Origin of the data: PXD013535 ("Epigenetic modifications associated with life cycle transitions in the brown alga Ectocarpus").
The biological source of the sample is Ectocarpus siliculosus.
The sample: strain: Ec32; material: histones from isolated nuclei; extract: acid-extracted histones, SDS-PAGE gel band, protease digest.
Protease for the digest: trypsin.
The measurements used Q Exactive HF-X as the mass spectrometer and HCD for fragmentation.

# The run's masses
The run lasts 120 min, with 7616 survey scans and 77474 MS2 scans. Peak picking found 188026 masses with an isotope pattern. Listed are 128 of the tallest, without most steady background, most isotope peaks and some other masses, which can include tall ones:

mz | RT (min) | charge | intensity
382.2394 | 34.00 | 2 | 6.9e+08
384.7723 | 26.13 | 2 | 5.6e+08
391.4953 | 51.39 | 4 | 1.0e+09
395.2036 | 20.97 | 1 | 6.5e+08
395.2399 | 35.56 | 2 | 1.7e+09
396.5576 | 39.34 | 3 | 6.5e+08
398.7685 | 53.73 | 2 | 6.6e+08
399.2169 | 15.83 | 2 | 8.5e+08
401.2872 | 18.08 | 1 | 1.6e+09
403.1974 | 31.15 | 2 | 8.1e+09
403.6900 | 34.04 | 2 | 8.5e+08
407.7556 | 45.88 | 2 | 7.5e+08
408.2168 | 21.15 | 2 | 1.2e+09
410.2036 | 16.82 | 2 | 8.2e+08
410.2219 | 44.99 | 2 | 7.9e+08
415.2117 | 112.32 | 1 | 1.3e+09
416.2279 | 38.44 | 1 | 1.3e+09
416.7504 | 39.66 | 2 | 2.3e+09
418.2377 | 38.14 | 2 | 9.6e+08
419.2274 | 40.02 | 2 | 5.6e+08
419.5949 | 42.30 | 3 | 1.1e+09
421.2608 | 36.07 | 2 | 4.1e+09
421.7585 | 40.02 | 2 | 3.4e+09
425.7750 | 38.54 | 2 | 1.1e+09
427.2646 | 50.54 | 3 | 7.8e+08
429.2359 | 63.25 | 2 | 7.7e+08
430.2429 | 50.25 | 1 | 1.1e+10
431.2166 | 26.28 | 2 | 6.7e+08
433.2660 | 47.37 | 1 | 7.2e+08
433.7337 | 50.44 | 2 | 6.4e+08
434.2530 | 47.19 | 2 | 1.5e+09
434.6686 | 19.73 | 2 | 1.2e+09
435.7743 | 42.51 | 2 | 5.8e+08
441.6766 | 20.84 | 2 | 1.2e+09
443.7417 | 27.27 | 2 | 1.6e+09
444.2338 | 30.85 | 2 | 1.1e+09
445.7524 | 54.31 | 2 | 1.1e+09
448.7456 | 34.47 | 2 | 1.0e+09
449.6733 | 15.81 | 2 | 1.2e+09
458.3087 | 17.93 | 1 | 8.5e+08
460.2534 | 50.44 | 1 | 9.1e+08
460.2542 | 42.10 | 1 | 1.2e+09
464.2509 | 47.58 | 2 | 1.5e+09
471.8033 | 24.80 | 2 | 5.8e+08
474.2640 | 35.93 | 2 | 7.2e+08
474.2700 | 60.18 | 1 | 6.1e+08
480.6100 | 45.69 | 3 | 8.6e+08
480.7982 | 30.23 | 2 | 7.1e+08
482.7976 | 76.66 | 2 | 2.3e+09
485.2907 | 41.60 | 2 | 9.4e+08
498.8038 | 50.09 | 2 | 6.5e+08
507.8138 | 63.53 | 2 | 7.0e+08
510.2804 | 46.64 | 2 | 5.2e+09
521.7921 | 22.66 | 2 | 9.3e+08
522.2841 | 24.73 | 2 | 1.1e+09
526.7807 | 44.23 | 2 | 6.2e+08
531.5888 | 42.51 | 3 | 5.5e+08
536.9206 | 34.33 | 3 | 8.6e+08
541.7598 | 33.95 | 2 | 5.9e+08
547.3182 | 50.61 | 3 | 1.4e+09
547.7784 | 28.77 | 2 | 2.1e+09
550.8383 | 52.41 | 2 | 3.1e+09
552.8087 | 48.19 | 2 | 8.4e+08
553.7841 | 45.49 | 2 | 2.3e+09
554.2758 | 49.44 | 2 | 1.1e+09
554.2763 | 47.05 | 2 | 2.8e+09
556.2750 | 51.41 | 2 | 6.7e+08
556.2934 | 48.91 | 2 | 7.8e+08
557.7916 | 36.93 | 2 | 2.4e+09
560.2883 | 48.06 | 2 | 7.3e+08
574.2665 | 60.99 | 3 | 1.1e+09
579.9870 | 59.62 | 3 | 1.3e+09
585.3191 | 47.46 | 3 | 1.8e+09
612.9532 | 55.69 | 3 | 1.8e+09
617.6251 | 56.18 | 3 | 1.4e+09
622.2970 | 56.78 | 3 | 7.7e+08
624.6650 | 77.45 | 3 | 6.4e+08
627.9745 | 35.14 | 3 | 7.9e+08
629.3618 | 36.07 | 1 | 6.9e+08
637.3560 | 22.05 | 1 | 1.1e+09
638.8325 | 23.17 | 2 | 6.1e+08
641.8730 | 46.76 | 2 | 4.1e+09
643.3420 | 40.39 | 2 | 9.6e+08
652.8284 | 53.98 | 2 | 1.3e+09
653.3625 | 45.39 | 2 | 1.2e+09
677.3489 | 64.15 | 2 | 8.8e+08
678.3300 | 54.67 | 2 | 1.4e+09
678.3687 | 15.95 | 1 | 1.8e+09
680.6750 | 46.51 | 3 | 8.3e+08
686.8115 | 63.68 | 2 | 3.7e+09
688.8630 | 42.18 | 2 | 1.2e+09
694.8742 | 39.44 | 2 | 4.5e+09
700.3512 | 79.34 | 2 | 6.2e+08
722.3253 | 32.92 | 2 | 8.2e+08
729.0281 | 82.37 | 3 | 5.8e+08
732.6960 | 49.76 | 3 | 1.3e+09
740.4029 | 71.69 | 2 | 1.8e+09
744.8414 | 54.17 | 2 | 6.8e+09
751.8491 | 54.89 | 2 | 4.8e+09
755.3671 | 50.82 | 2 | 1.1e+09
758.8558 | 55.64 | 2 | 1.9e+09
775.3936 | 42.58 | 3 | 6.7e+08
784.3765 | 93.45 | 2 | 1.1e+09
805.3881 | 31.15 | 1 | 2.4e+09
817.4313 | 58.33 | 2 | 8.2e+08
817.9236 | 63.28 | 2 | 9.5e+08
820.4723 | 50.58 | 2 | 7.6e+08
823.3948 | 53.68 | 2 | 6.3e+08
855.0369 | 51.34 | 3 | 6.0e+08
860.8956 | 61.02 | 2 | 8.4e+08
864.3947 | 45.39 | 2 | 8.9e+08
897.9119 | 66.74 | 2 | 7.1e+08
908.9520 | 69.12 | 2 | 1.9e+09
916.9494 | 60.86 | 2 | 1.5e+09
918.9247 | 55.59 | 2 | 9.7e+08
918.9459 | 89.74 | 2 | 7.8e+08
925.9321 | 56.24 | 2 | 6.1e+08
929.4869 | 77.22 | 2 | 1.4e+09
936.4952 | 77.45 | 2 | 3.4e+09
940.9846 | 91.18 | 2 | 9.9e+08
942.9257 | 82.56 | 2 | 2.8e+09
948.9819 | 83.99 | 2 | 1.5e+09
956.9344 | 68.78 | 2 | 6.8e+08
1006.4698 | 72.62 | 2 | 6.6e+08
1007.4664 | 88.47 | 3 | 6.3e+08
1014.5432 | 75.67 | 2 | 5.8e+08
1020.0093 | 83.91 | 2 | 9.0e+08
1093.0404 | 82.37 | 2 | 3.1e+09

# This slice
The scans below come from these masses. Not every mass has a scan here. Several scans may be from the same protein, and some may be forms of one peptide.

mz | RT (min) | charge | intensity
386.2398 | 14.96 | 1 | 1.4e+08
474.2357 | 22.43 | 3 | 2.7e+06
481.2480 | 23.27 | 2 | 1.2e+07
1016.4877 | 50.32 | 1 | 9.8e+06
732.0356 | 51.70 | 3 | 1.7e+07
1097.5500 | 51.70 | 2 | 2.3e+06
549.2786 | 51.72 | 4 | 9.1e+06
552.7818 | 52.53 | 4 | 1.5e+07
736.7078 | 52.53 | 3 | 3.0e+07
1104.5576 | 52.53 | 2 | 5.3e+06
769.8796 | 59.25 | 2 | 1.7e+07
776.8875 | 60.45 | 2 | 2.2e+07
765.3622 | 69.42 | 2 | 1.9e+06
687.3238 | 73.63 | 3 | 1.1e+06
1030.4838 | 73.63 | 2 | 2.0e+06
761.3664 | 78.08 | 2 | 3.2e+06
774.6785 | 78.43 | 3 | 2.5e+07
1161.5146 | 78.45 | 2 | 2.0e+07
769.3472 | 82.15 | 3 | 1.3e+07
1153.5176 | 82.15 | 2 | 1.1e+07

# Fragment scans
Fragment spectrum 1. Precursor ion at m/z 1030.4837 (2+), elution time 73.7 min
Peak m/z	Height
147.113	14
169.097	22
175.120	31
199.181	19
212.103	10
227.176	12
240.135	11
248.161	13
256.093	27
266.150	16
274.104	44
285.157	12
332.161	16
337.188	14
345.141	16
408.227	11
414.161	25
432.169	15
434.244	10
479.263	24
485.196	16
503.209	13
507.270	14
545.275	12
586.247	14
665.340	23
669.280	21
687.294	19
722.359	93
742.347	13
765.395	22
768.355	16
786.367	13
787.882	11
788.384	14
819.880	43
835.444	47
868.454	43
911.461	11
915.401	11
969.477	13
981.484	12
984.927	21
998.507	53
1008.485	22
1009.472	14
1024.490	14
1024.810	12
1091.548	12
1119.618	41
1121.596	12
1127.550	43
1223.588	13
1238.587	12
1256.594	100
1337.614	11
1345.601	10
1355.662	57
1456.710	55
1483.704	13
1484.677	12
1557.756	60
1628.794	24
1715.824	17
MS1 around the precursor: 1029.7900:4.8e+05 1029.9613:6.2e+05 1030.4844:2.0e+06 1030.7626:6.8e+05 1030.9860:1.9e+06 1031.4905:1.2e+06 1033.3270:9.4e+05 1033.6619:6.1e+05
Fragment matches: 175.120 -> y1+ +R, 507.270 -> y4+ +ANF, 665.340 -> y6+ +GT, 722.359 -> y7+ +G, 835.444 -> y8+ +L, 998.507 -> y9+ +Y, 1127.550 -> y10+ +E, 1256.594 -> y11+ +E, 1355.662 -> y12+ +V, 1456.710 -> y13+ +T, 1557.756 -> y14+ +T, 1628.794 -> y15+ +A, 1715.824 -> y16+ +S, 274.104 -> b3+ +ASD, 345.141 -> b4+ +A, 432.169 -> b5+ +S, 503.209 -> b6+ +A, 981.484 -> y9-NH3+, 1238.587 -> y11-H2O+, 256.093 -> b3-H2O+, 414.161 -> b5-H2O+, 485.196 -> b6-H2O+, 586.247 -> b7-H2O+, 687.294 -> b8-H2O+, 786.367 -> b9-H2O+, 915.401 -> b10-H2O+
Proposed sequence: ASDASATTVEEYLGGTANFR
Reliability: almost certain, 99%
Other candidates: none in contention
From: glycerophosphodiester phosphodiesterase (Esi_0132_0008, D8LEK2)

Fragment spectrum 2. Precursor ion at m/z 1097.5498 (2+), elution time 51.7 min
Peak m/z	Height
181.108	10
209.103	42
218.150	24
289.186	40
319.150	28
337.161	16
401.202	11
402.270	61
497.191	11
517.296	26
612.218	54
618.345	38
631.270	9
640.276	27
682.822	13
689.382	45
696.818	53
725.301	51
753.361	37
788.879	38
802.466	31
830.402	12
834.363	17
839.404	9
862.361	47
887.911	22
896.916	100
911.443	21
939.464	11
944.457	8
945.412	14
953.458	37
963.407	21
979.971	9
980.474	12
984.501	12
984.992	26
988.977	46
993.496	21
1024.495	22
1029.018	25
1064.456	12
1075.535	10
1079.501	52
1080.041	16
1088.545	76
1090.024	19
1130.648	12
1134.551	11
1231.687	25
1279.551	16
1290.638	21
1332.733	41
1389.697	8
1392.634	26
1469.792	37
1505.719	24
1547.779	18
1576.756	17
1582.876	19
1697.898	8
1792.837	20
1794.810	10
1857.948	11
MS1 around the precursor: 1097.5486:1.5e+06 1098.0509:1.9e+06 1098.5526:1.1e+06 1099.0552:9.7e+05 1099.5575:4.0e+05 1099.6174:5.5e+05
Fragment matches: 218.150 -> y2+ +AK, 289.186 -> y3+ +A, 402.270 -> y4+ +L, 517.296 -> y5+ +D, 618.345 -> y6+ +T, 689.382 -> y7+ +A, 802.466 -> y8+ +L, 1130.648 -> y11+ +TNI, 1231.687 -> y12+ +T, 1332.733 -> y13+ +T, 1469.792 -> y14+ +H, 1582.876 -> y15+ +L, 1697.898 -> y16+ +D, 1857.948 -> y17+ +C(cam), 993.496 -> y18++ +Q, 1029.018 -> y19++ +A, 209.103 -> b2+ +HA, 337.161 -> b3+ +Q, 497.191 -> b4+ +C(cam), 612.218 -> b5+ +D, 725.301 -> b6+ +L, 862.361 -> b7+ +H, 963.407 -> b8+ +T, 1064.456 -> b9+ +T, 1279.551 -> b11+ +TN, 640.276 -> b11++, 1392.634 -> b12+ +I, 696.818 -> b12++, 1505.719 -> b13+ +L, 753.361 -> b13++, 1576.756 -> b14+ +A, 788.879 -> b14++, 839.404 -> b15++ +T, 1792.837 -> b16+ +D, 896.916 -> b16++, 953.458 -> b17++ +L, 988.977 -> b18++ +A, 1024.495 -> b19++ +A, 984.501 -> y18-H2O++, 984.992 -> y18-NH3++, 319.150 -> b3-H2O+, 631.270 -> b11-H2O++, 830.402 -> b15-H2O++, 887.911 -> b16-H2O++, 944.457 -> b17-H2O++, 979.971 -> b18-H2O++, 181.108 -> a2+, 834.363 -> a7+, 1088.545 -> parent-H2O++, 401.202 -> internal-LATD, 980.474 -> b18-H2O++ 13C
Proposed sequence: HAQC(cam)DLHTTTNILATDLAAK
Reliability: almost certain, 99%
Other candidates: none in contention
From: glycerophosphodiester phosphodiesterase (Esi_0132_0008, D8LEK2)

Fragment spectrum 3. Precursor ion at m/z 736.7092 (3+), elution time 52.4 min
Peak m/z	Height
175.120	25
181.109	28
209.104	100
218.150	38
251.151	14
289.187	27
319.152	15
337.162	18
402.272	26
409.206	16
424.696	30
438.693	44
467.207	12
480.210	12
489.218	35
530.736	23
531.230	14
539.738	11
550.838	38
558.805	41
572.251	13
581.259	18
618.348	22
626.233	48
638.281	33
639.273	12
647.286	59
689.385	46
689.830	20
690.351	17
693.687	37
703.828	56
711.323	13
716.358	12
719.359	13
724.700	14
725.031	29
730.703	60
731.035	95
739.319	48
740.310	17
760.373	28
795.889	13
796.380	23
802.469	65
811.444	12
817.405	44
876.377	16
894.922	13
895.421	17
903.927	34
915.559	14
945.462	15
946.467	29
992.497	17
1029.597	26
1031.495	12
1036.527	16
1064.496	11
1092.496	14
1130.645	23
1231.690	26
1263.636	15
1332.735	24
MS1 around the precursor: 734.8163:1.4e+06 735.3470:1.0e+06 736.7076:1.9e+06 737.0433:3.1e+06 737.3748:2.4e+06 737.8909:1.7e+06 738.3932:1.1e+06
Fragment matches: nothing assigned
Proposed sequence: no reliable match

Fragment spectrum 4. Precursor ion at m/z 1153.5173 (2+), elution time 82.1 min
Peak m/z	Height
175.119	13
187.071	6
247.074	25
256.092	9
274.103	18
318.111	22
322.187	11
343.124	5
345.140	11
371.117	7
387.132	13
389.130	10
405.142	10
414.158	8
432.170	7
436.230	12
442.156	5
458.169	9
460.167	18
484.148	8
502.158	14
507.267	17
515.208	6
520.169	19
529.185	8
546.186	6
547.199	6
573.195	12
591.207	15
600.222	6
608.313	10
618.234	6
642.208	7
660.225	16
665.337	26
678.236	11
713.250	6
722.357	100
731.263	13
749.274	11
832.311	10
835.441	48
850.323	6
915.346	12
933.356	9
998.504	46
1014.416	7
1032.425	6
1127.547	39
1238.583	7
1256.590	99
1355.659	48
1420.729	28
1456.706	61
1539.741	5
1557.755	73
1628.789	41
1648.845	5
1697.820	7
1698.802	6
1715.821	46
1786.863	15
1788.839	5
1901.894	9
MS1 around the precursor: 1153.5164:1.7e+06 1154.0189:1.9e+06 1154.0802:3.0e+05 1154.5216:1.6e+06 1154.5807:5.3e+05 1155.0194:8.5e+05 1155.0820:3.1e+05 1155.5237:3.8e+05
Compared with scan 1, this peptide measures about 246.07 Da heavier. Shared peaks include that scan's y9+, y10+, y11+, y12+, y13+, y14+, y15+ and y16+. Moved by the same mass: scan 1's b3+ to 520.169 (b5+ here), b4+ to 591.207 (b6+ here), b5+ to 678.236 (b7+ here), b6+ to 749.274 (b8+ here).
Fragment matches: 175.119 -> y1+ +R, 322.187 -> y2+ +F, 436.230 -> y3+ +N, 507.267 -> y4+ +A, 608.313 -> y5+ +T, 665.337 -> y6+ +G, 722.357 -> y7+ +G, 835.441 -> y8+ +L, 998.504 -> y9+ +Y, 1127.547 -> y10+ +E, 1256.590 -> y11+ +E, 1355.659 -> y12+ +V, 1456.706 -> y13+ +T, 1557.755 -> y14+ +T, 1628.789 -> y15+ +A, 1715.821 -> y16+ +S, 1786.863 -> y17+ +A, 1901.894 -> y18+ +D, 247.074 -> b2+ +MD, 318.111 -> b3+ +A, 405.142 -> b4+ +S, 520.169 -> b5+ +D, 591.207 -> b6+ +A, 678.236 -> b7+ +S, 749.274 -> b8+ +A, 850.323 -> b9+ +T, 1238.583 -> y11-H2O+, 1539.741 -> y14-H2O+, 1697.820 -> y16-H2O+, 1698.802 -> y16-NH3+, 387.132 -> b4-H2O+, 502.158 -> b5-H2O+, 573.195 -> b6-H2O+, 660.225 -> b7-H2O+, 731.263 -> b8-H2O+, 832.311 -> b9-H2O+, 933.356 -> b10-H2O+, 1032.425 -> b11-H2O+, 187.071 -> internal-DA, 256.092 -> internal-DAS-H2O, 274.103 -> internal-DAS, 345.140 -> internal-ASDA, 389.130 -> internal-DASD
Proposed sequence: MDASDASATTVEEYLGGTANFR
Reliability: almost certain, 99%
Other candidates: none in contention
From: glycerophosphodiester phosphodiesterase (Esi_0132_0008, D8LEK2)

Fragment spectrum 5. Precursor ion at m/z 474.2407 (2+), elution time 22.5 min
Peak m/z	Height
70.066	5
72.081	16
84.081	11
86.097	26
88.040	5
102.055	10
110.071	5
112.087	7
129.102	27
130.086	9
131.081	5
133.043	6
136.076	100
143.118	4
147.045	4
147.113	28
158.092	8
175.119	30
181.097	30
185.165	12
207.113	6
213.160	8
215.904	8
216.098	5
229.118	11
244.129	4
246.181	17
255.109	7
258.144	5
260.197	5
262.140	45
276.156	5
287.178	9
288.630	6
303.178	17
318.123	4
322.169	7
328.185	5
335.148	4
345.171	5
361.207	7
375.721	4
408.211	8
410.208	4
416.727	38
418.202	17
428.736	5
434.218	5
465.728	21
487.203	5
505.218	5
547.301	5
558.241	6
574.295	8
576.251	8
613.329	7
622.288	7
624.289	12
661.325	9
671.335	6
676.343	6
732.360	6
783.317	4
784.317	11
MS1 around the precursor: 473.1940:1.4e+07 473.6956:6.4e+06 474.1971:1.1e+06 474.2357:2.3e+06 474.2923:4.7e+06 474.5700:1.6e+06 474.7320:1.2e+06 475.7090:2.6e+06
Fragment matches: 175.119 -> y1+ +R, 335.148 -> y2+ +C(cam), 434.218 -> y3+ +V, 547.301 -> y4+ +L, 676.343 -> y5+ +E, 416.727 -> y6++ +R, 613.329 -> b5+, 158.092 -> y1-NH3+, 318.123 -> y2-NH3+, 408.211 -> y6-NH3++, 255.109 -> b2-NH3+, 88.040 -> a1+, 465.728 -> parent-NH3++, 72.081 -> imm V, 86.097 -> imm L/I, 102.055 -> imm E, 112.087 -> imm R-NH3, 133.043 -> imm C(cam)
Proposed sequence: DRELVC(cam)R
Reliability: almost certain, 99%
Other candidates: none in contention
From: glycerophosphodiester phosphodiesterase (Esi_0132_0008, D8LEK2)
Probable second peptide in the scan: EHTHALASGVDAGR [z=3] - 303.178 -> y3+, 418.202 -> y4+, 505.218 -> b4+, 574.295 -> y6+, 576.251 -> b5+, 661.325 -> y7+, 732.360 -> y8+

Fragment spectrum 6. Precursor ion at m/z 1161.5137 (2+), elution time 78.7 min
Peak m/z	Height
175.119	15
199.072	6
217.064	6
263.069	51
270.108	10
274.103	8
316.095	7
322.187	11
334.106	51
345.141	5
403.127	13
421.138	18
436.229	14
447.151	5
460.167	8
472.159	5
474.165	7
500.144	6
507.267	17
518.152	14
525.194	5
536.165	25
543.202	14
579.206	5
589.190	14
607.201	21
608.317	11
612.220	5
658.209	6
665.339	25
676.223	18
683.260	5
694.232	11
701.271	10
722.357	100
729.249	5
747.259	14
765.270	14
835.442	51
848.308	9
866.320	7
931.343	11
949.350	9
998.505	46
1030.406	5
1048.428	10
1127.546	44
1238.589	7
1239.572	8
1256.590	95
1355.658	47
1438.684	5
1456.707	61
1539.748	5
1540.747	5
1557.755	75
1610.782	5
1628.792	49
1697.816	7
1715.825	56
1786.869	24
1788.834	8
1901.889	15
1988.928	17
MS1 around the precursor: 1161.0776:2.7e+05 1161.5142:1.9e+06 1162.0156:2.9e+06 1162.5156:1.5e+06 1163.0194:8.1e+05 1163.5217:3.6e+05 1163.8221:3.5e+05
Relative to scan 4, the neutral mass is about 15.99 Da heavier. The peaks in common include scan 4's y11+, y12+, y13+, y14+, y15+, y16+, y17+ and y18+. Moved by the same mass: that scan's b2+ to 263.069, b3+ to 334.106, b4+ to 421.138, b5+ to 536.165, b6+ to 607.201.
Fragment matches: 175.119 -> y1+ +R, 322.187 -> y2+ +F, 436.229 -> y3+ +N, 507.267 -> y4+ +A, 608.317 -> y5+ +T, 665.339 -> y6+ +G, 722.357 -> y7+ +G, 835.442 -> y8+ +L, 998.505 -> y9+ +Y, 1127.546 -> y10+ +E, 1256.590 -> y11+ +E, 1355.658 -> y12+ +V, 1456.707 -> y13+ +T, 1557.755 -> y14+ +T, 1628.792 -> y15+ +A, 1715.825 -> y16+ +S, 1786.869 -> y17+ +A, 1901.889 -> y18+ +D, 1988.928 -> y19+ +S, 263.069 -> b2+ +M(ox)D, 334.106 -> b3+ +A, 421.138 -> b4+ +S, 536.165 -> b5+ +D, 607.201 -> b6+ +A, 694.232 -> b7+ +S, 765.270 -> b8+ +A, 866.320 -> b9+ +T, 1238.589 -> y11-H2O+, 1239.572 -> y11-NH3+, 1438.684 -> y13-H2O+, 1539.748 -> y14-H2O+, 1610.782 -> y15-H2O+, 1697.816 -> y16-H2O+, 199.072 -> b2-CH4SO+, 270.108 -> b3-CH4SO+, 316.095 -> b3-H2O+, 403.127 -> b4-H2O+, 518.152 -> b5-H2O+, 543.202 -> b6-CH4SO+, 589.190 -> b6-H2O+, 676.223 -> b7-H2O+, 701.271 -> b8-CH4SO+, 747.259 -> b8-H2O+, 848.308 -> b9-H2O+, 949.350 -> b10-H2O+, 1048.428 -> b11-H2O+, 579.206 -> a6+, 274.103 -> internal-DAS, 345.141 -> internal-ASDA, 1540.747 -> y14-H2O+ 13C
Proposed sequence: M(ox)DASDASATTVEEYLGGTANFR
Reliability: almost certain, 99%
Other candidates: none in contention
From: glycerophosphodiester phosphodiesterase (Esi_0132_0008, D8LEK2)

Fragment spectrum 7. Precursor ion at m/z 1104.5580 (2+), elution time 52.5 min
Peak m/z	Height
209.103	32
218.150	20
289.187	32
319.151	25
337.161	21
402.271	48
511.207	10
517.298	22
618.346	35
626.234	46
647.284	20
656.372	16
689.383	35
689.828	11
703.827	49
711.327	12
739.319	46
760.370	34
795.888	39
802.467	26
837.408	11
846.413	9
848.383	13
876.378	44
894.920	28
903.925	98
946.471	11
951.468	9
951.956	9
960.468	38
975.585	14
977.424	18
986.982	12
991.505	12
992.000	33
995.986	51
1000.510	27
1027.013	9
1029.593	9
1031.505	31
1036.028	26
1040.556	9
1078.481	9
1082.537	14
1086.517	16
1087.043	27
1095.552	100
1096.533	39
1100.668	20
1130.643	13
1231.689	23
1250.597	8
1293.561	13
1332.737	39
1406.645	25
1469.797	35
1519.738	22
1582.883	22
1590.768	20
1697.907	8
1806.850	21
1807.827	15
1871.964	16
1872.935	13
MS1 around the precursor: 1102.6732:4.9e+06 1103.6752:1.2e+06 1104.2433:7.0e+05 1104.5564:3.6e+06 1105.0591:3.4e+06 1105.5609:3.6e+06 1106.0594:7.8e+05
Compared with scan 2, the neutral mass is about 14.02 Da heavier. The peaks in common include scan 2's y7+, y8+, y11+, y12+, y13+, y14+, y15+ and y16+. Moved by the same mass: that scan's b4+ to 511.207, b5+ to 626.234, b6+ to 739.319, b7+ to 876.378, b8+ to 977.424.
Fragment matches: 218.150 -> y2+ +AK, 289.187 -> y3+ +A, 402.271 -> y4+ +L, 517.298 -> y5+ +D, 618.346 -> y6+ +T, 689.383 -> y7+ +A, 802.467 -> y8+ +L, 1029.593 -> y10+ +NI, 1130.643 -> y11+ +T, 1231.689 -> y12+ +T, 1332.737 -> y13+ +T, 1469.797 -> y14+ +H, 1582.883 -> y15+ +L, 1697.907 -> y16+ +D, 1871.964 -> y17+ +C(pam), 1000.510 -> y18++ +Q, 1036.028 -> y19++ +A, 209.103 -> b2+ +HA, 337.161 -> b3+ +Q, 511.207 -> b4+ +C(pam), 626.234 -> b5+ +D, 739.319 -> b6+ +L, 876.378 -> b7+ +H, 977.424 -> b8+ +T, 1078.481 -> b9+ +T, 1293.561 -> b11+ +TN, 647.284 -> b11++, 1406.645 -> b12+ +I, 703.827 -> b12++, 1519.738 -> b13+ +L, 760.370 -> b13++, 1590.768 -> b14+ +A, 795.888 -> b14++, 846.413 -> b15++ +T, 1806.850 -> b16+ +D, 903.925 -> b16++, 960.468 -> b17++ +L, 995.986 -> b18++ +A, 1031.505 -> b19++ +A, 991.505 -> y18-H2O++, 992.000 -> y18-NH3++, 319.151 -> b3-H2O+, 837.408 -> b15-H2O++, 894.920 -> b16-H2O++, 951.468 -> b17-H2O++, 951.956 -> b17-NH3++, 986.982 -> b18-H2O++, 711.327 -> a6+, 848.383 -> a7+, 1095.552 -> parent-H2O++
Proposed sequence: HAQC(pam)DLHTTTNILATDLAAK
Reliability: highly likely, 90%
Other candidates: none in contention
From: glycerophosphodiester phosphodiesterase (Esi_0132_0008, D8LEK2)

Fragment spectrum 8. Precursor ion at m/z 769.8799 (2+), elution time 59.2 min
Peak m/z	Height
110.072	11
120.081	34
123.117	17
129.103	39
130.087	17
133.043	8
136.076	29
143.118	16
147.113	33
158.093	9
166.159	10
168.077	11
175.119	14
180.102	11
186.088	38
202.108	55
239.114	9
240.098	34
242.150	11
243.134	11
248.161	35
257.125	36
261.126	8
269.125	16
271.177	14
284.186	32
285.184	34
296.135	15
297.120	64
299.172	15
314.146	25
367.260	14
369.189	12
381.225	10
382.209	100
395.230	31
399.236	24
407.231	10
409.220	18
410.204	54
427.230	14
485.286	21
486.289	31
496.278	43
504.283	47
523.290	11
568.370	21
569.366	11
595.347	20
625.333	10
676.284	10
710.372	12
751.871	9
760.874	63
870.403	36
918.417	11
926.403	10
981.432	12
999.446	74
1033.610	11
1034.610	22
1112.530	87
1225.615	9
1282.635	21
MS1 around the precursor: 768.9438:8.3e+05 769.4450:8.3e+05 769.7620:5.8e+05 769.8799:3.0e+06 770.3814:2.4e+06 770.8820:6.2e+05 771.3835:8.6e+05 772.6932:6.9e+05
Fragment matches: 147.113 -> y1+ +K, 248.161 -> y2+ +T, 395.230 -> y3+ +F, 496.278 -> y4+ +T, 595.347 -> y5+ +V, 710.372 -> y6+ +D, 870.403 -> y7+ +C(cam), 999.446 -> y8+ +E, 1112.530 -> y9+ +I, 1225.615 -> y10+ +I, 1282.635 -> y11+ +G, 186.088 -> b2+ +QG, 257.125 -> b3+ +A, 314.146 -> b4+ +G, 427.230 -> b5+ +I, 129.103 -> y1-H2O+, 130.087 -> y1-NH3+, 981.432 -> y8-H2O+, 168.077 -> b2-H2O+, 239.114 -> b3-H2O+, 240.098 -> b3-NH3+, 296.135 -> b4-H2O+, 297.120 -> b4-NH3+, 409.220 -> b5-H2O+, 410.204 -> b5-NH3+, 523.290 -> b6-NH3+, 926.403 -> b9-H2O+, 158.093 -> a2+, 399.236 -> a5+, 760.874 -> parent-H2O++, 242.150 -> internal-AGI, 243.134 -> internal-IE, 299.172 -> internal-GAGI, 120.081 -> imm F, 133.043 -> imm C(cam)
Proposed sequence: QGAGIIEC(cam)DVTFTK
Reliability: almost certain, 99%
Other candidates: none in contention
From: glycerophosphodiester phosphodiesterase (Esi_0132_0008, D8LEK2)

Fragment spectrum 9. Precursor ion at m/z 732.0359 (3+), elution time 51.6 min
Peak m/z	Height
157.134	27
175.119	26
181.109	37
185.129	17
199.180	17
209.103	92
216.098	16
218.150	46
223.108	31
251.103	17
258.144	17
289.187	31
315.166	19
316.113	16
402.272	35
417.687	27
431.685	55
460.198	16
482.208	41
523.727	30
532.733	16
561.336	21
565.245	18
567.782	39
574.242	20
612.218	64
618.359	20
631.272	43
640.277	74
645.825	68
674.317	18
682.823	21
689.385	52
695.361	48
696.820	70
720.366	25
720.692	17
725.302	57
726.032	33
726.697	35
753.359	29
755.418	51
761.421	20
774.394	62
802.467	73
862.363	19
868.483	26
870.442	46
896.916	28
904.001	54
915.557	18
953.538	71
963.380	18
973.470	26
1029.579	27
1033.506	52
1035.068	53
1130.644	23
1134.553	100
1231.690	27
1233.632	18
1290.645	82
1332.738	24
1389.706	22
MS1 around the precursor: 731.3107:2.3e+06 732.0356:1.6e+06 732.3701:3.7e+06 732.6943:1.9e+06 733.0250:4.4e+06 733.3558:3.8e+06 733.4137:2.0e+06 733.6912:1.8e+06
The same neutral mass as scan 2, at another charge and at about the same time. Shared peaks include scan 2's y2+, y3+, y4+, y7+, y8+, y11+, y12+ and y13+.
Fragment matches: 218.150 -> y2+ +AK, 289.187 -> y3+ +A, 402.272 -> y4+ +L, 689.385 -> y7+ +ATD, 802.467 -> y8+ +L, 915.557 -> y9+ +I, 1130.644 -> y11+ +TN, 1231.690 -> y12+ +T, 1332.738 -> y13+ +T, 209.103 -> b2+ +HA, 612.218 -> b5+ +QC(cam)D, 725.302 -> b6+ +L, 862.363 -> b7+ +H, 431.685 -> b7++, 482.208 -> b8++ +T, 532.733 -> b9++ +T, 640.277 -> b11++ +TN, 696.820 -> b12++ +I, 753.359 -> b13++ +L, 896.916 -> b16++ +ATD, 523.727 -> b9-H2O++, 631.272 -> b11-H2O++, 181.109 -> a2+, 726.032 -> parent-H2O+++, 157.134 -> internal-LA-CO, 185.129 -> internal-LA, 216.098 -> internal-TN
Proposed sequence: HAQC(cam)DLHTTTNILATDLAAK
Reliability: almost certain, 99%
Other candidates: none in contention
From: glycerophosphodiester phosphodiesterase (Esi_0132_0008, D8LEK2)
Probable second peptide in the scan: YSQGNVSAVGVTYDGHTALTR [z=3] - 175.119 -> y1+, 251.103 -> b2+, 561.336 -> y5+, 755.418 -> y7+, 870.442 -> y8+, 1033.506 -> y9+, 1134.553 -> y10+, 1290.645 -> y12+, 1389.706 -> y13+

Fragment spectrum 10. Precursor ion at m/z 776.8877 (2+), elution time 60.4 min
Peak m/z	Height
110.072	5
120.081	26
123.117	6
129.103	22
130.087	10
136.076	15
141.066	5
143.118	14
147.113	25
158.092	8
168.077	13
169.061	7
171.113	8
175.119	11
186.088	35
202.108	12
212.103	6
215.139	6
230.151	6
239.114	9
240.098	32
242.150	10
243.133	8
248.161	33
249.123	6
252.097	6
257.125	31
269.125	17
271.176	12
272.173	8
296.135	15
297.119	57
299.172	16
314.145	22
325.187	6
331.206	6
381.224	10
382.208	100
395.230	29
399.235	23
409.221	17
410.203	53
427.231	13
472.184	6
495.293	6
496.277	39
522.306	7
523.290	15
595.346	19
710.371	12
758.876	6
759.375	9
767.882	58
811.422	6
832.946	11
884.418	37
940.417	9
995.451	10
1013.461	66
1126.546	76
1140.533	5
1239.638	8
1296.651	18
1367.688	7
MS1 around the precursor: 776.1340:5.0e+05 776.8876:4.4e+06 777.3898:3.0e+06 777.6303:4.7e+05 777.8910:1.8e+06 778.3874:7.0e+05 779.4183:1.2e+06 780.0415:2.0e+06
Against scan 8, this peptide measures about 14.02 Da heavier. The peaks in common include scan 8's b4+, b5+, y1+, y2+, y3+, y4+, y5+ and y6+. Shifted by that mass: scan 8's y7+ to 884.418, y8+ to 1013.461, y9+ to 1126.546, y10+ to 1239.638, y11+ to 1296.651.
Fragment matches: 147.113 -> y1+ +K, 248.161 -> y2+ +T, 395.230 -> y3+ +F, 496.277 -> y4+ +T, 595.346 -> y5+ +V, 710.371 -> y6+ +D, 884.418 -> y7+ +C(pam), 1013.461 -> y8+ +E, 1126.546 -> y9+ +I, 1239.638 -> y10+ +I, 1296.651 -> y11+ +G, 1367.688 -> y12+ +A, 186.088 -> b2+ +QG, 257.125 -> b3+ +A, 314.145 -> b4+ +G, 427.231 -> b5+ +I, 129.103 -> y1-H2O+, 130.087 -> y1-NH3+, 230.151 -> y2-H2O+, 995.451 -> y8-H2O+, 168.077 -> b2-H2O+, 169.061 -> b2-NH3+, 239.114 -> b3-H2O+, 240.098 -> b3-NH3+, 296.135 -> b4-H2O+, 297.119 -> b4-NH3+, 409.221 -> b5-H2O+, 410.203 -> b5-NH3+, 522.306 -> b6-H2O+, 523.290 -> b6-NH3+, 940.417 -> b9-H2O+, 1140.533 -> b11-H2O+, 158.092 -> a2+, 399.235 -> a5+, 767.882 -> parent-H2O++, 143.118 -> internal-GI-CO, 171.113 -> internal-GI, 215.139 -> internal-IE-CO, 242.150 -> internal-AGI, 243.133 -> internal-IE, 249.123 -> internal-TF, 299.172 -> internal-GAGI, 120.081 -> imm F
Proposed sequence: QGAGIIEC(pam)DVTFTK
Reliability: highly likely, 90%
Other candidates: none in contention
From: glycerophosphodiester phosphodiesterase (Esi_0132_0008, D8LEK2)

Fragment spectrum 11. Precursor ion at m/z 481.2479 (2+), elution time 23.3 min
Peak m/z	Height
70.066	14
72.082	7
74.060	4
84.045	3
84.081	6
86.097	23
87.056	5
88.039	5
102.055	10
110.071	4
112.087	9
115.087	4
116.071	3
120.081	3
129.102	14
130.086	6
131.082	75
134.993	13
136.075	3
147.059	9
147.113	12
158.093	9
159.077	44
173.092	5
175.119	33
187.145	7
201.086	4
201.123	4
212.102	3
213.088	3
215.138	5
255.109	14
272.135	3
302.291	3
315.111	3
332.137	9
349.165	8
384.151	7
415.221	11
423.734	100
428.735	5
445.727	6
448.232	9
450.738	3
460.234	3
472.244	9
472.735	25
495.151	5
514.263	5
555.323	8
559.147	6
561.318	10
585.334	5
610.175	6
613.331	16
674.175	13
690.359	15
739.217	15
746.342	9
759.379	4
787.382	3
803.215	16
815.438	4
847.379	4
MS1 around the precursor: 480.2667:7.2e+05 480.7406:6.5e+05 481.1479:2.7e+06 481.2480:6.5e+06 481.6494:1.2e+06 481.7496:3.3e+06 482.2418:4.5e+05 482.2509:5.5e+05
Against scan 5, the neutral mass is about 14.01 Da heavier. Shared peaks include scan 5's b5+ and y1+. Moved by the same mass, divided by the ion's charge: that scan's y2+ to 349.165, y3+ to 448.232, y4+ to 561.318, y5+ to 690.359, y6++ to 423.734.
Fragment matches: 175.119 -> y1+ +R, 349.165 -> y2+ +C(pam), 448.232 -> y3+ +V, 561.318 -> y4+ +L, 690.359 -> y5+ +E, 423.734 -> y6++ +R, 272.135 -> b2+ +DR, 514.263 -> b4+ +EL, 613.331 -> b5+ +V, 787.382 -> b6+ +C(pam), 158.093 -> y1-NH3+, 332.137 -> y2-NH3+, 415.221 -> y6-NH3++, 255.109 -> b2-NH3+, 384.151 -> b3-NH3+, 88.039 -> a1+, 585.334 -> a5+, 759.379 -> a6+, 472.244 -> parent-H2O++, 472.735 -> parent-NH3++, 72.082 -> imm V, 84.045 -> imm E-H2O, 86.097 -> imm L/I, 102.055 -> imm E, 112.087 -> imm R-NH3
Proposed sequence: DRELVC(pam)R
Reliability: highly likely, 90%
Other candidates: none in contention
From: glycerophosphodiester phosphodiesterase (Esi_0132_0008, D8LEK2)

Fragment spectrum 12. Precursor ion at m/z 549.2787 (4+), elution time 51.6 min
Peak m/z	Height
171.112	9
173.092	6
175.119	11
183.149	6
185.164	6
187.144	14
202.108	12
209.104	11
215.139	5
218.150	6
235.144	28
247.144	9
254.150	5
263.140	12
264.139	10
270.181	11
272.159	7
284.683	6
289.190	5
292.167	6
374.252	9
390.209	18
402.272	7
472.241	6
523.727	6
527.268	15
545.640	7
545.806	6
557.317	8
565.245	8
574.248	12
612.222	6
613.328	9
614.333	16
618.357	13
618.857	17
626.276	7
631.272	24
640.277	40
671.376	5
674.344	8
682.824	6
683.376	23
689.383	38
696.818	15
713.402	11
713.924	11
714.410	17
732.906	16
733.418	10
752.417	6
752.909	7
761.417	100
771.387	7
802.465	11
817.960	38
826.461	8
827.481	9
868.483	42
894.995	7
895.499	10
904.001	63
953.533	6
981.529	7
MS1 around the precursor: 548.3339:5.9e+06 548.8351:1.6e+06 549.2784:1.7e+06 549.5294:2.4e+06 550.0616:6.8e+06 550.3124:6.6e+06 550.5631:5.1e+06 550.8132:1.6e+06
Same neutral mass as scan 9, in a different charge state and at about the same time. The peaks in common include that scan's b5+, b11++, b12++, y2+, y3+, y4+, y7+ and y8+.
Fragment matches: 218.150 -> y2+ +AK, 289.190 -> y3+ +A, 402.272 -> y4+ +L, 618.357 -> y6+ +TD, 689.383 -> y7+ +A, 802.465 -> y8+ +L, 209.104 -> b2+ +HA, 612.222 -> b5+ +QC(cam)D, 640.277 -> b11++, 696.818 -> b12++ +I, 272.159 -> y3-NH3+, 671.376 -> y7-H2O+, 557.317 -> y11-NH3++, 523.727 -> b9-H2O++, 574.248 -> b10-H2O++, 631.272 -> b11-H2O++
Proposed sequence: HAQC(cam)DLHTTTNILATDLAAK
Reliability: highly likely, 90%
Other candidates: none in contention
From: glycerophosphodiester phosphodiesterase (Esi_0132_0008, D8LEK2)
Probable second peptide in the scan: KYVATLGVEVRPLPFHTNR [z=4] - 175.119 -> y1+, 292.167 -> b2+, 390.209 -> y3+, 527.268 -> y4+, 771.387 -> y6+, 981.529 -> y8+

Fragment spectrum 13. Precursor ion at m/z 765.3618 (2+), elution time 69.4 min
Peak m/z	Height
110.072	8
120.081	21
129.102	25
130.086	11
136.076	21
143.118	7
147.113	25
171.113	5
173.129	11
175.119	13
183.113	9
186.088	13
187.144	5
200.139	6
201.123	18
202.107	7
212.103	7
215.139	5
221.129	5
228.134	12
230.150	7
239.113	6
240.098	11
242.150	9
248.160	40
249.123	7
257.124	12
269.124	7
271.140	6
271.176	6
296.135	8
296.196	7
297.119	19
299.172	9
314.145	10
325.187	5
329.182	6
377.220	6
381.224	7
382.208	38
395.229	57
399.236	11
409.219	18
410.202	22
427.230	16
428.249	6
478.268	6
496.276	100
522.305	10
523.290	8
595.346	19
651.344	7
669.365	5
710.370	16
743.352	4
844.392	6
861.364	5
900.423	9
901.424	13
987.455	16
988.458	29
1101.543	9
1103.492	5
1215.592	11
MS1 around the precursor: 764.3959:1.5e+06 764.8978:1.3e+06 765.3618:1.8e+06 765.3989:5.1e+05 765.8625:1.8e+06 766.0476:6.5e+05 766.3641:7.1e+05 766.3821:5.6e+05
Relative to scan 8, the neutral mass is about 9.04 Da lighter. The peaks in common include scan 8's b4+, b5+, y1+, y2+, y3+, y4+, y5+ and y6+. Shifted by that mass: that scan's y7+ to 861.364, y9+ to 1103.492.
Fragment matches: 147.113 -> y1+ +K, 248.160 -> y2+ +T, 395.229 -> y3+ +F, 496.276 -> y4+ +T, 595.346 -> y5+ +V, 710.370 -> y6+ +D, 861.364 -> y7+ +C(triox), 1103.492 -> y9+ +IE, 186.088 -> b2+ +QG, 257.124 -> b3+ +A, 314.145 -> b4+ +G, 427.230 -> b5+ +I, 129.102 -> y1-H2O+, 130.086 -> y1-NH3+, 230.150 -> y2-H2O+, 377.220 -> y3-H2O+, 478.268 -> y4-H2O+, 239.113 -> b3-H2O+, 240.098 -> b3-NH3+, 296.135 -> b4-H2O+, 297.119 -> b4-NH3+, 409.219 -> b5-H2O+, 410.202 -> b5-NH3+, 522.305 -> b6-H2O+, 523.290 -> b6-NH3+, 651.344 -> b7-H2O+, 399.236 -> a5+, 143.118 -> internal-GI-CO, 171.113 -> internal-GI, 173.129 -> internal-VT-CO, 183.113 -> internal-VT-H2O, 201.123 -> internal-VT, 221.129 -> internal-TF-CO, 242.150 -> internal-AGI, 249.123 -> internal-TF, 299.172 -> internal-GAGI, 120.081 -> imm F
Proposed sequence: QGAGIIEC(triox)DVTFTK
Reliability: highly likely, 90%
Other candidates: none in contention
From: glycerophosphodiester phosphodiesterase (Esi_0132_0008, D8LEK2)

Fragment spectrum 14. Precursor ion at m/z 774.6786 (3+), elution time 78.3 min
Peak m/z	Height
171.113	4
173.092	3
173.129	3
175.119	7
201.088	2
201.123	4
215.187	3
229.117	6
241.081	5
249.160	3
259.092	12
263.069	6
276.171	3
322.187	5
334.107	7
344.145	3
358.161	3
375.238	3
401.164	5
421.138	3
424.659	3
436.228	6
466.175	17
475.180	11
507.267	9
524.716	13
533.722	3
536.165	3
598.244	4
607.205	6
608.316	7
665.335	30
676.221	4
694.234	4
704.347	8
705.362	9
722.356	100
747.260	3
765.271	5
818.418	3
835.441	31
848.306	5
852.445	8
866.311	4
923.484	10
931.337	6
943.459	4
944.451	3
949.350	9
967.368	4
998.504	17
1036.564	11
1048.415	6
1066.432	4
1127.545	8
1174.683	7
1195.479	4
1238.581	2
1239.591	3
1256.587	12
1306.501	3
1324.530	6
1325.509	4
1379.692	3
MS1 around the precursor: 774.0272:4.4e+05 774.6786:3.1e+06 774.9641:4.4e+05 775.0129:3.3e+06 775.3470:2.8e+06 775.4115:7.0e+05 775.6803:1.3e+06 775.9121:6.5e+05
The same neutral mass as scan 6, in a different charge state and at about the same time. Shared peaks include that scan's y4+, y5+, y6+, y7+, y8+, y9+, y10+ and y11+.
Fragment matches: 175.119 -> y1+ +R, 322.187 -> y2+ +F, 436.228 -> y3+ +N, 507.267 -> y4+ +A, 608.316 -> y5+ +T, 665.335 -> y6+ +G, 722.356 -> y7+ +G, 835.441 -> y8+ +L, 998.504 -> y9+ +Y, 1127.545 -> y10+ +E, 1256.587 -> y11+ +E, 263.069 -> b2+ +M(ox)D, 334.107 -> b3+ +A, 421.138 -> b4+ +S, 536.165 -> b5+ +D, 607.205 -> b6+ +A, 694.234 -> b7+ +S, 765.271 -> b8+ +A, 866.311 -> b9+ +T, 967.368 -> b10+ +T, 1066.432 -> b11+ +V, 1195.479 -> b12+ +E, 1324.530 -> b13+ +E, 704.347 -> y7-H2O+, 818.418 -> y8-NH3+, 1238.581 -> y11-H2O+, 676.221 -> b7-H2O+, 747.260 -> b8-H2O+, 848.306 -> b9-H2O+, 949.350 -> b10-H2O+, 1048.415 -> b11-H2O+, 1306.501 -> b13-H2O+, 173.092 -> internal-AT, 173.129 -> internal-TV-CO, 201.123 -> internal-TV, 229.117 -> internal-VE, 241.081 -> internal-EE-H2O, 259.092 -> internal-EE, 358.161 -> internal-VEE, 1239.591 -> y11-H2O+ 13C
Proposed sequence: M(ox)DASDASATTVEEYLGGTANFR
Reliability: almost certain, 99%
Other candidates: none in contention
From: glycerophosphodiester phosphodiesterase (Esi_0132_0008, D8LEK2)
Probable second peptide in the scan: AVDDILAFSAGETIK [z=2] - 171.113 -> b2+, 401.164 -> b4+, 852.445 -> y8+, 923.484 -> y9+, 1036.564 -> y10+

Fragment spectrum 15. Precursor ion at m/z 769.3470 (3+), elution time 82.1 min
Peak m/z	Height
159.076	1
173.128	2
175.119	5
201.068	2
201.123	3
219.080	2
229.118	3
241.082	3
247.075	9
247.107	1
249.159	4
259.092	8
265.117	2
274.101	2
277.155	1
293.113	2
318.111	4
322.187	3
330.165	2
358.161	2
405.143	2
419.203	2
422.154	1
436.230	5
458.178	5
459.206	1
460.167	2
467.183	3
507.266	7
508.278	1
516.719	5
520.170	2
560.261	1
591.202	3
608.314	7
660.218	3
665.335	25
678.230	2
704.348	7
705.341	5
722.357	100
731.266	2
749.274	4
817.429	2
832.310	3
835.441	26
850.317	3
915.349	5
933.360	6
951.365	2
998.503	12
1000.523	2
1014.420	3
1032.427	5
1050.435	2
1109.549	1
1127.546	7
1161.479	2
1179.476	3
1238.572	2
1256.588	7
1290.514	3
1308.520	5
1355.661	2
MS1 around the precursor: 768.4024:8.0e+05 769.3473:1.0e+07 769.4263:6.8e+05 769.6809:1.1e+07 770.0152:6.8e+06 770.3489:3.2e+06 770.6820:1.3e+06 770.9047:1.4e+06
Same neutral mass as scan 4, in a different charge state and at about the same time. The peaks in common include scan 4's y5+, y6+, y7+, y8+, y9+, y10+, y11+ and y12+.
Fragment matches: 175.119 -> y1+ +R, 322.187 -> y2+ +F, 436.230 -> y3+ +N, 507.266 -> y4+ +A, 608.314 -> y5+ +T, 665.335 -> y6+ +G, 722.357 -> y7+ +G, 835.441 -> y8+ +L, 998.503 -> y9+ +Y, 1127.546 -> y10+ +E, 1256.588 -> y11+ +E, 1355.661 -> y12+ +V, 247.075 -> b2+ +MD, 318.111 -> b3+ +A, 405.143 -> b4+ +S, 520.170 -> b5+ +D, 591.202 -> b6+ +A, 749.274 -> b8+ +SA, 850.317 -> b9+ +T, 951.365 -> b10+ +T, 1050.435 -> b11+ +V, 1179.476 -> b12+ +E, 1308.520 -> b13+ +E, 419.203 -> y3-NH3+, 704.348 -> y7-H2O+, 817.429 -> y8-H2O+, 1238.572 -> y11-H2O+, 731.266 -> b8-H2O+, 832.310 -> b9-H2O+, 933.360 -> b10-H2O+, 1032.427 -> b11-H2O+, 1161.479 -> b12-H2O+, 1290.514 -> b13-H2O+, 219.080 -> a2+, 159.076 -> internal-AS, 173.128 -> internal-TV-CO, 201.123 -> internal-TV, 229.118 -> internal-VE, 241.082 -> internal-EE-H2O, 249.159 -> internal-YL-CO, 259.092 -> internal-EE, 265.117 -> internal-EY-CO, 274.101 -> internal-DAS, 277.155 -> internal-YL, 293.113 -> internal-EY, 330.165 -> internal-TVE, 358.161 -> internal-VEE, 422.154 -> internal-EEY, 459.206 -> internal-TVEE
Proposed sequence: MDASDASATTVEEYLGGTANFR
Reliability: almost certain, 99%
Other candidates: none in contention
From: glycerophosphodiester phosphodiesterase (Esi_0132_0008, D8LEK2)

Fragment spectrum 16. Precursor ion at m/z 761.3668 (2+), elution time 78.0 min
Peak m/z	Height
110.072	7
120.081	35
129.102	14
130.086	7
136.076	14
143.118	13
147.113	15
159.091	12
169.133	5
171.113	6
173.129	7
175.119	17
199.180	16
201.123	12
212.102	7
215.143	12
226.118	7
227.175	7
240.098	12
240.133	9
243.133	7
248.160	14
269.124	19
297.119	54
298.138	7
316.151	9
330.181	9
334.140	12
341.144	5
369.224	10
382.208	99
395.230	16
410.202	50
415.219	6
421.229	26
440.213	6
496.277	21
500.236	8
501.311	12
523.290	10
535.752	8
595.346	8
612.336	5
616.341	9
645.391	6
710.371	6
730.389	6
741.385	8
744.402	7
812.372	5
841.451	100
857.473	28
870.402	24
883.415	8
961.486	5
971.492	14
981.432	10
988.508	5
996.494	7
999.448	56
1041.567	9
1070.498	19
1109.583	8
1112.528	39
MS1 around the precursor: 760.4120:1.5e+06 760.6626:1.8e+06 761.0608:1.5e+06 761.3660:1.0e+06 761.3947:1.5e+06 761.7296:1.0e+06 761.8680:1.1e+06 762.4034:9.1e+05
Relative to scan 8, the neutral mass is about 17.03 Da lighter. Recurring here: scan 8's y2+, y3+, y4+, y5+, y6+, y7+, y8+ and y9+. Shifted by that mass: that scan's b3+ to 240.098, b4+ to 297.119, b5+ to 410.202.
Fragment matches: 147.113 -> y1+ +K, 248.160 -> y2+ +T, 395.230 -> y3+ +F, 496.277 -> y4+ +T, 595.346 -> y5+ +V, 710.371 -> y6+ +D, 870.402 -> y7+ +C(cam), 999.448 -> y8+ +E, 1112.528 -> y9+ +I, 240.098 -> b3+ +(pyro)-QGA, 297.119 -> b4+ +G, 410.202 -> b5+ +I, 523.290 -> b6+ +I, 129.102 -> y1-H2O+, 130.086 -> y1-NH3+, 981.432 -> y8-H2O+, 212.102 -> a3+, 269.124 -> a4+, 382.208 -> a5+, 298.138 -> internal-DVT-H2O, 316.151 -> internal-DVT, 120.081 -> imm F
Proposed sequence: (pyro)-QGAGIIEC(cam)DVTFTK
Reliability: almost certain, 99%
Other candidates: none in contention
From: glycerophosphodiester phosphodiesterase (Esi_0132_0008, D8LEK2)

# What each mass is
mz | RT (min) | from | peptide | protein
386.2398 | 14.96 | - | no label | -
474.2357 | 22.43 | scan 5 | DRELVC(cam)R | glycerophosphodiester phosphodiesterase (D8LEK2)
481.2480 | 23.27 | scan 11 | DRELVC(pam)R | glycerophosphodiester phosphodiesterase (D8LEK2)
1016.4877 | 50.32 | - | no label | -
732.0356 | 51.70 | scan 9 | HAQC(cam)DLHTTTNILATDLAAK | glycerophosphodiester phosphodiesterase (D8LEK2)
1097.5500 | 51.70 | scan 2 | HAQC(cam)DLHTTTNILATDLAAK | glycerophosphodiester phosphodiesterase (D8LEK2)
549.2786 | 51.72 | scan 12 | HAQC(cam)DLHTTTNILATDLAAK | glycerophosphodiester phosphodiesterase (D8LEK2)
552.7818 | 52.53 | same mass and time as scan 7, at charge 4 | HAQC(pam)DLHTTTNILATDLAAK | glycerophosphodiester phosphodiesterase (D8LEK2)
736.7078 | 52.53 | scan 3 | no label | -
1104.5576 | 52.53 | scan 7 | HAQC(pam)DLHTTTNILATDLAAK | glycerophosphodiester phosphodiesterase (D8LEK2)
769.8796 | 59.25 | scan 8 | QGAGIIEC(cam)DVTFTK | glycerophosphodiester phosphodiesterase (D8LEK2)
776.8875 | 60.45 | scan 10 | QGAGIIEC(pam)DVTFTK | glycerophosphodiester phosphodiesterase (D8LEK2)
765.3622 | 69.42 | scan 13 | QGAGIIEC(triox)DVTFTK | glycerophosphodiester phosphodiesterase (D8LEK2)
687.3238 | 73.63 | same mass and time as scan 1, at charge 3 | ASDASATTVEEYLGGTANFR | glycerophosphodiester phosphodiesterase (D8LEK2)
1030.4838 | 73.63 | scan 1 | ASDASATTVEEYLGGTANFR | glycerophosphodiester phosphodiesterase (D8LEK2)
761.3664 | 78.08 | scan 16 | (pyro)-QGAGIIEC(cam)DVTFTK | glycerophosphodiester phosphodiesterase (D8LEK2)
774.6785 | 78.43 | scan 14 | M(ox)DASDASATTVEEYLGGTANFR | glycerophosphodiester phosphodiesterase (D8LEK2)
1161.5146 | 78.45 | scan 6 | M(ox)DASDASATTVEEYLGGTANFR | glycerophosphodiester phosphodiesterase (D8LEK2)
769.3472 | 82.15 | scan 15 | MDASDASATTVEEYLGGTANFR | glycerophosphodiester phosphodiesterase (D8LEK2)
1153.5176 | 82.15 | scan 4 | MDASDASATTVEEYLGGTANFR | glycerophosphodiester phosphodiesterase (D8LEK2)

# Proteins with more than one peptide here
- Scans 1, 2, 4, 5, 6, 7, 8, 9, 10, 11, 12, 13, 14, 15 and 16: 5 peptides of glycerophosphodiester phosphodiesterase (Esi_0132_0008, D8LEK2). These scans cover residues 93-133 and 170-191 of its 416 residues.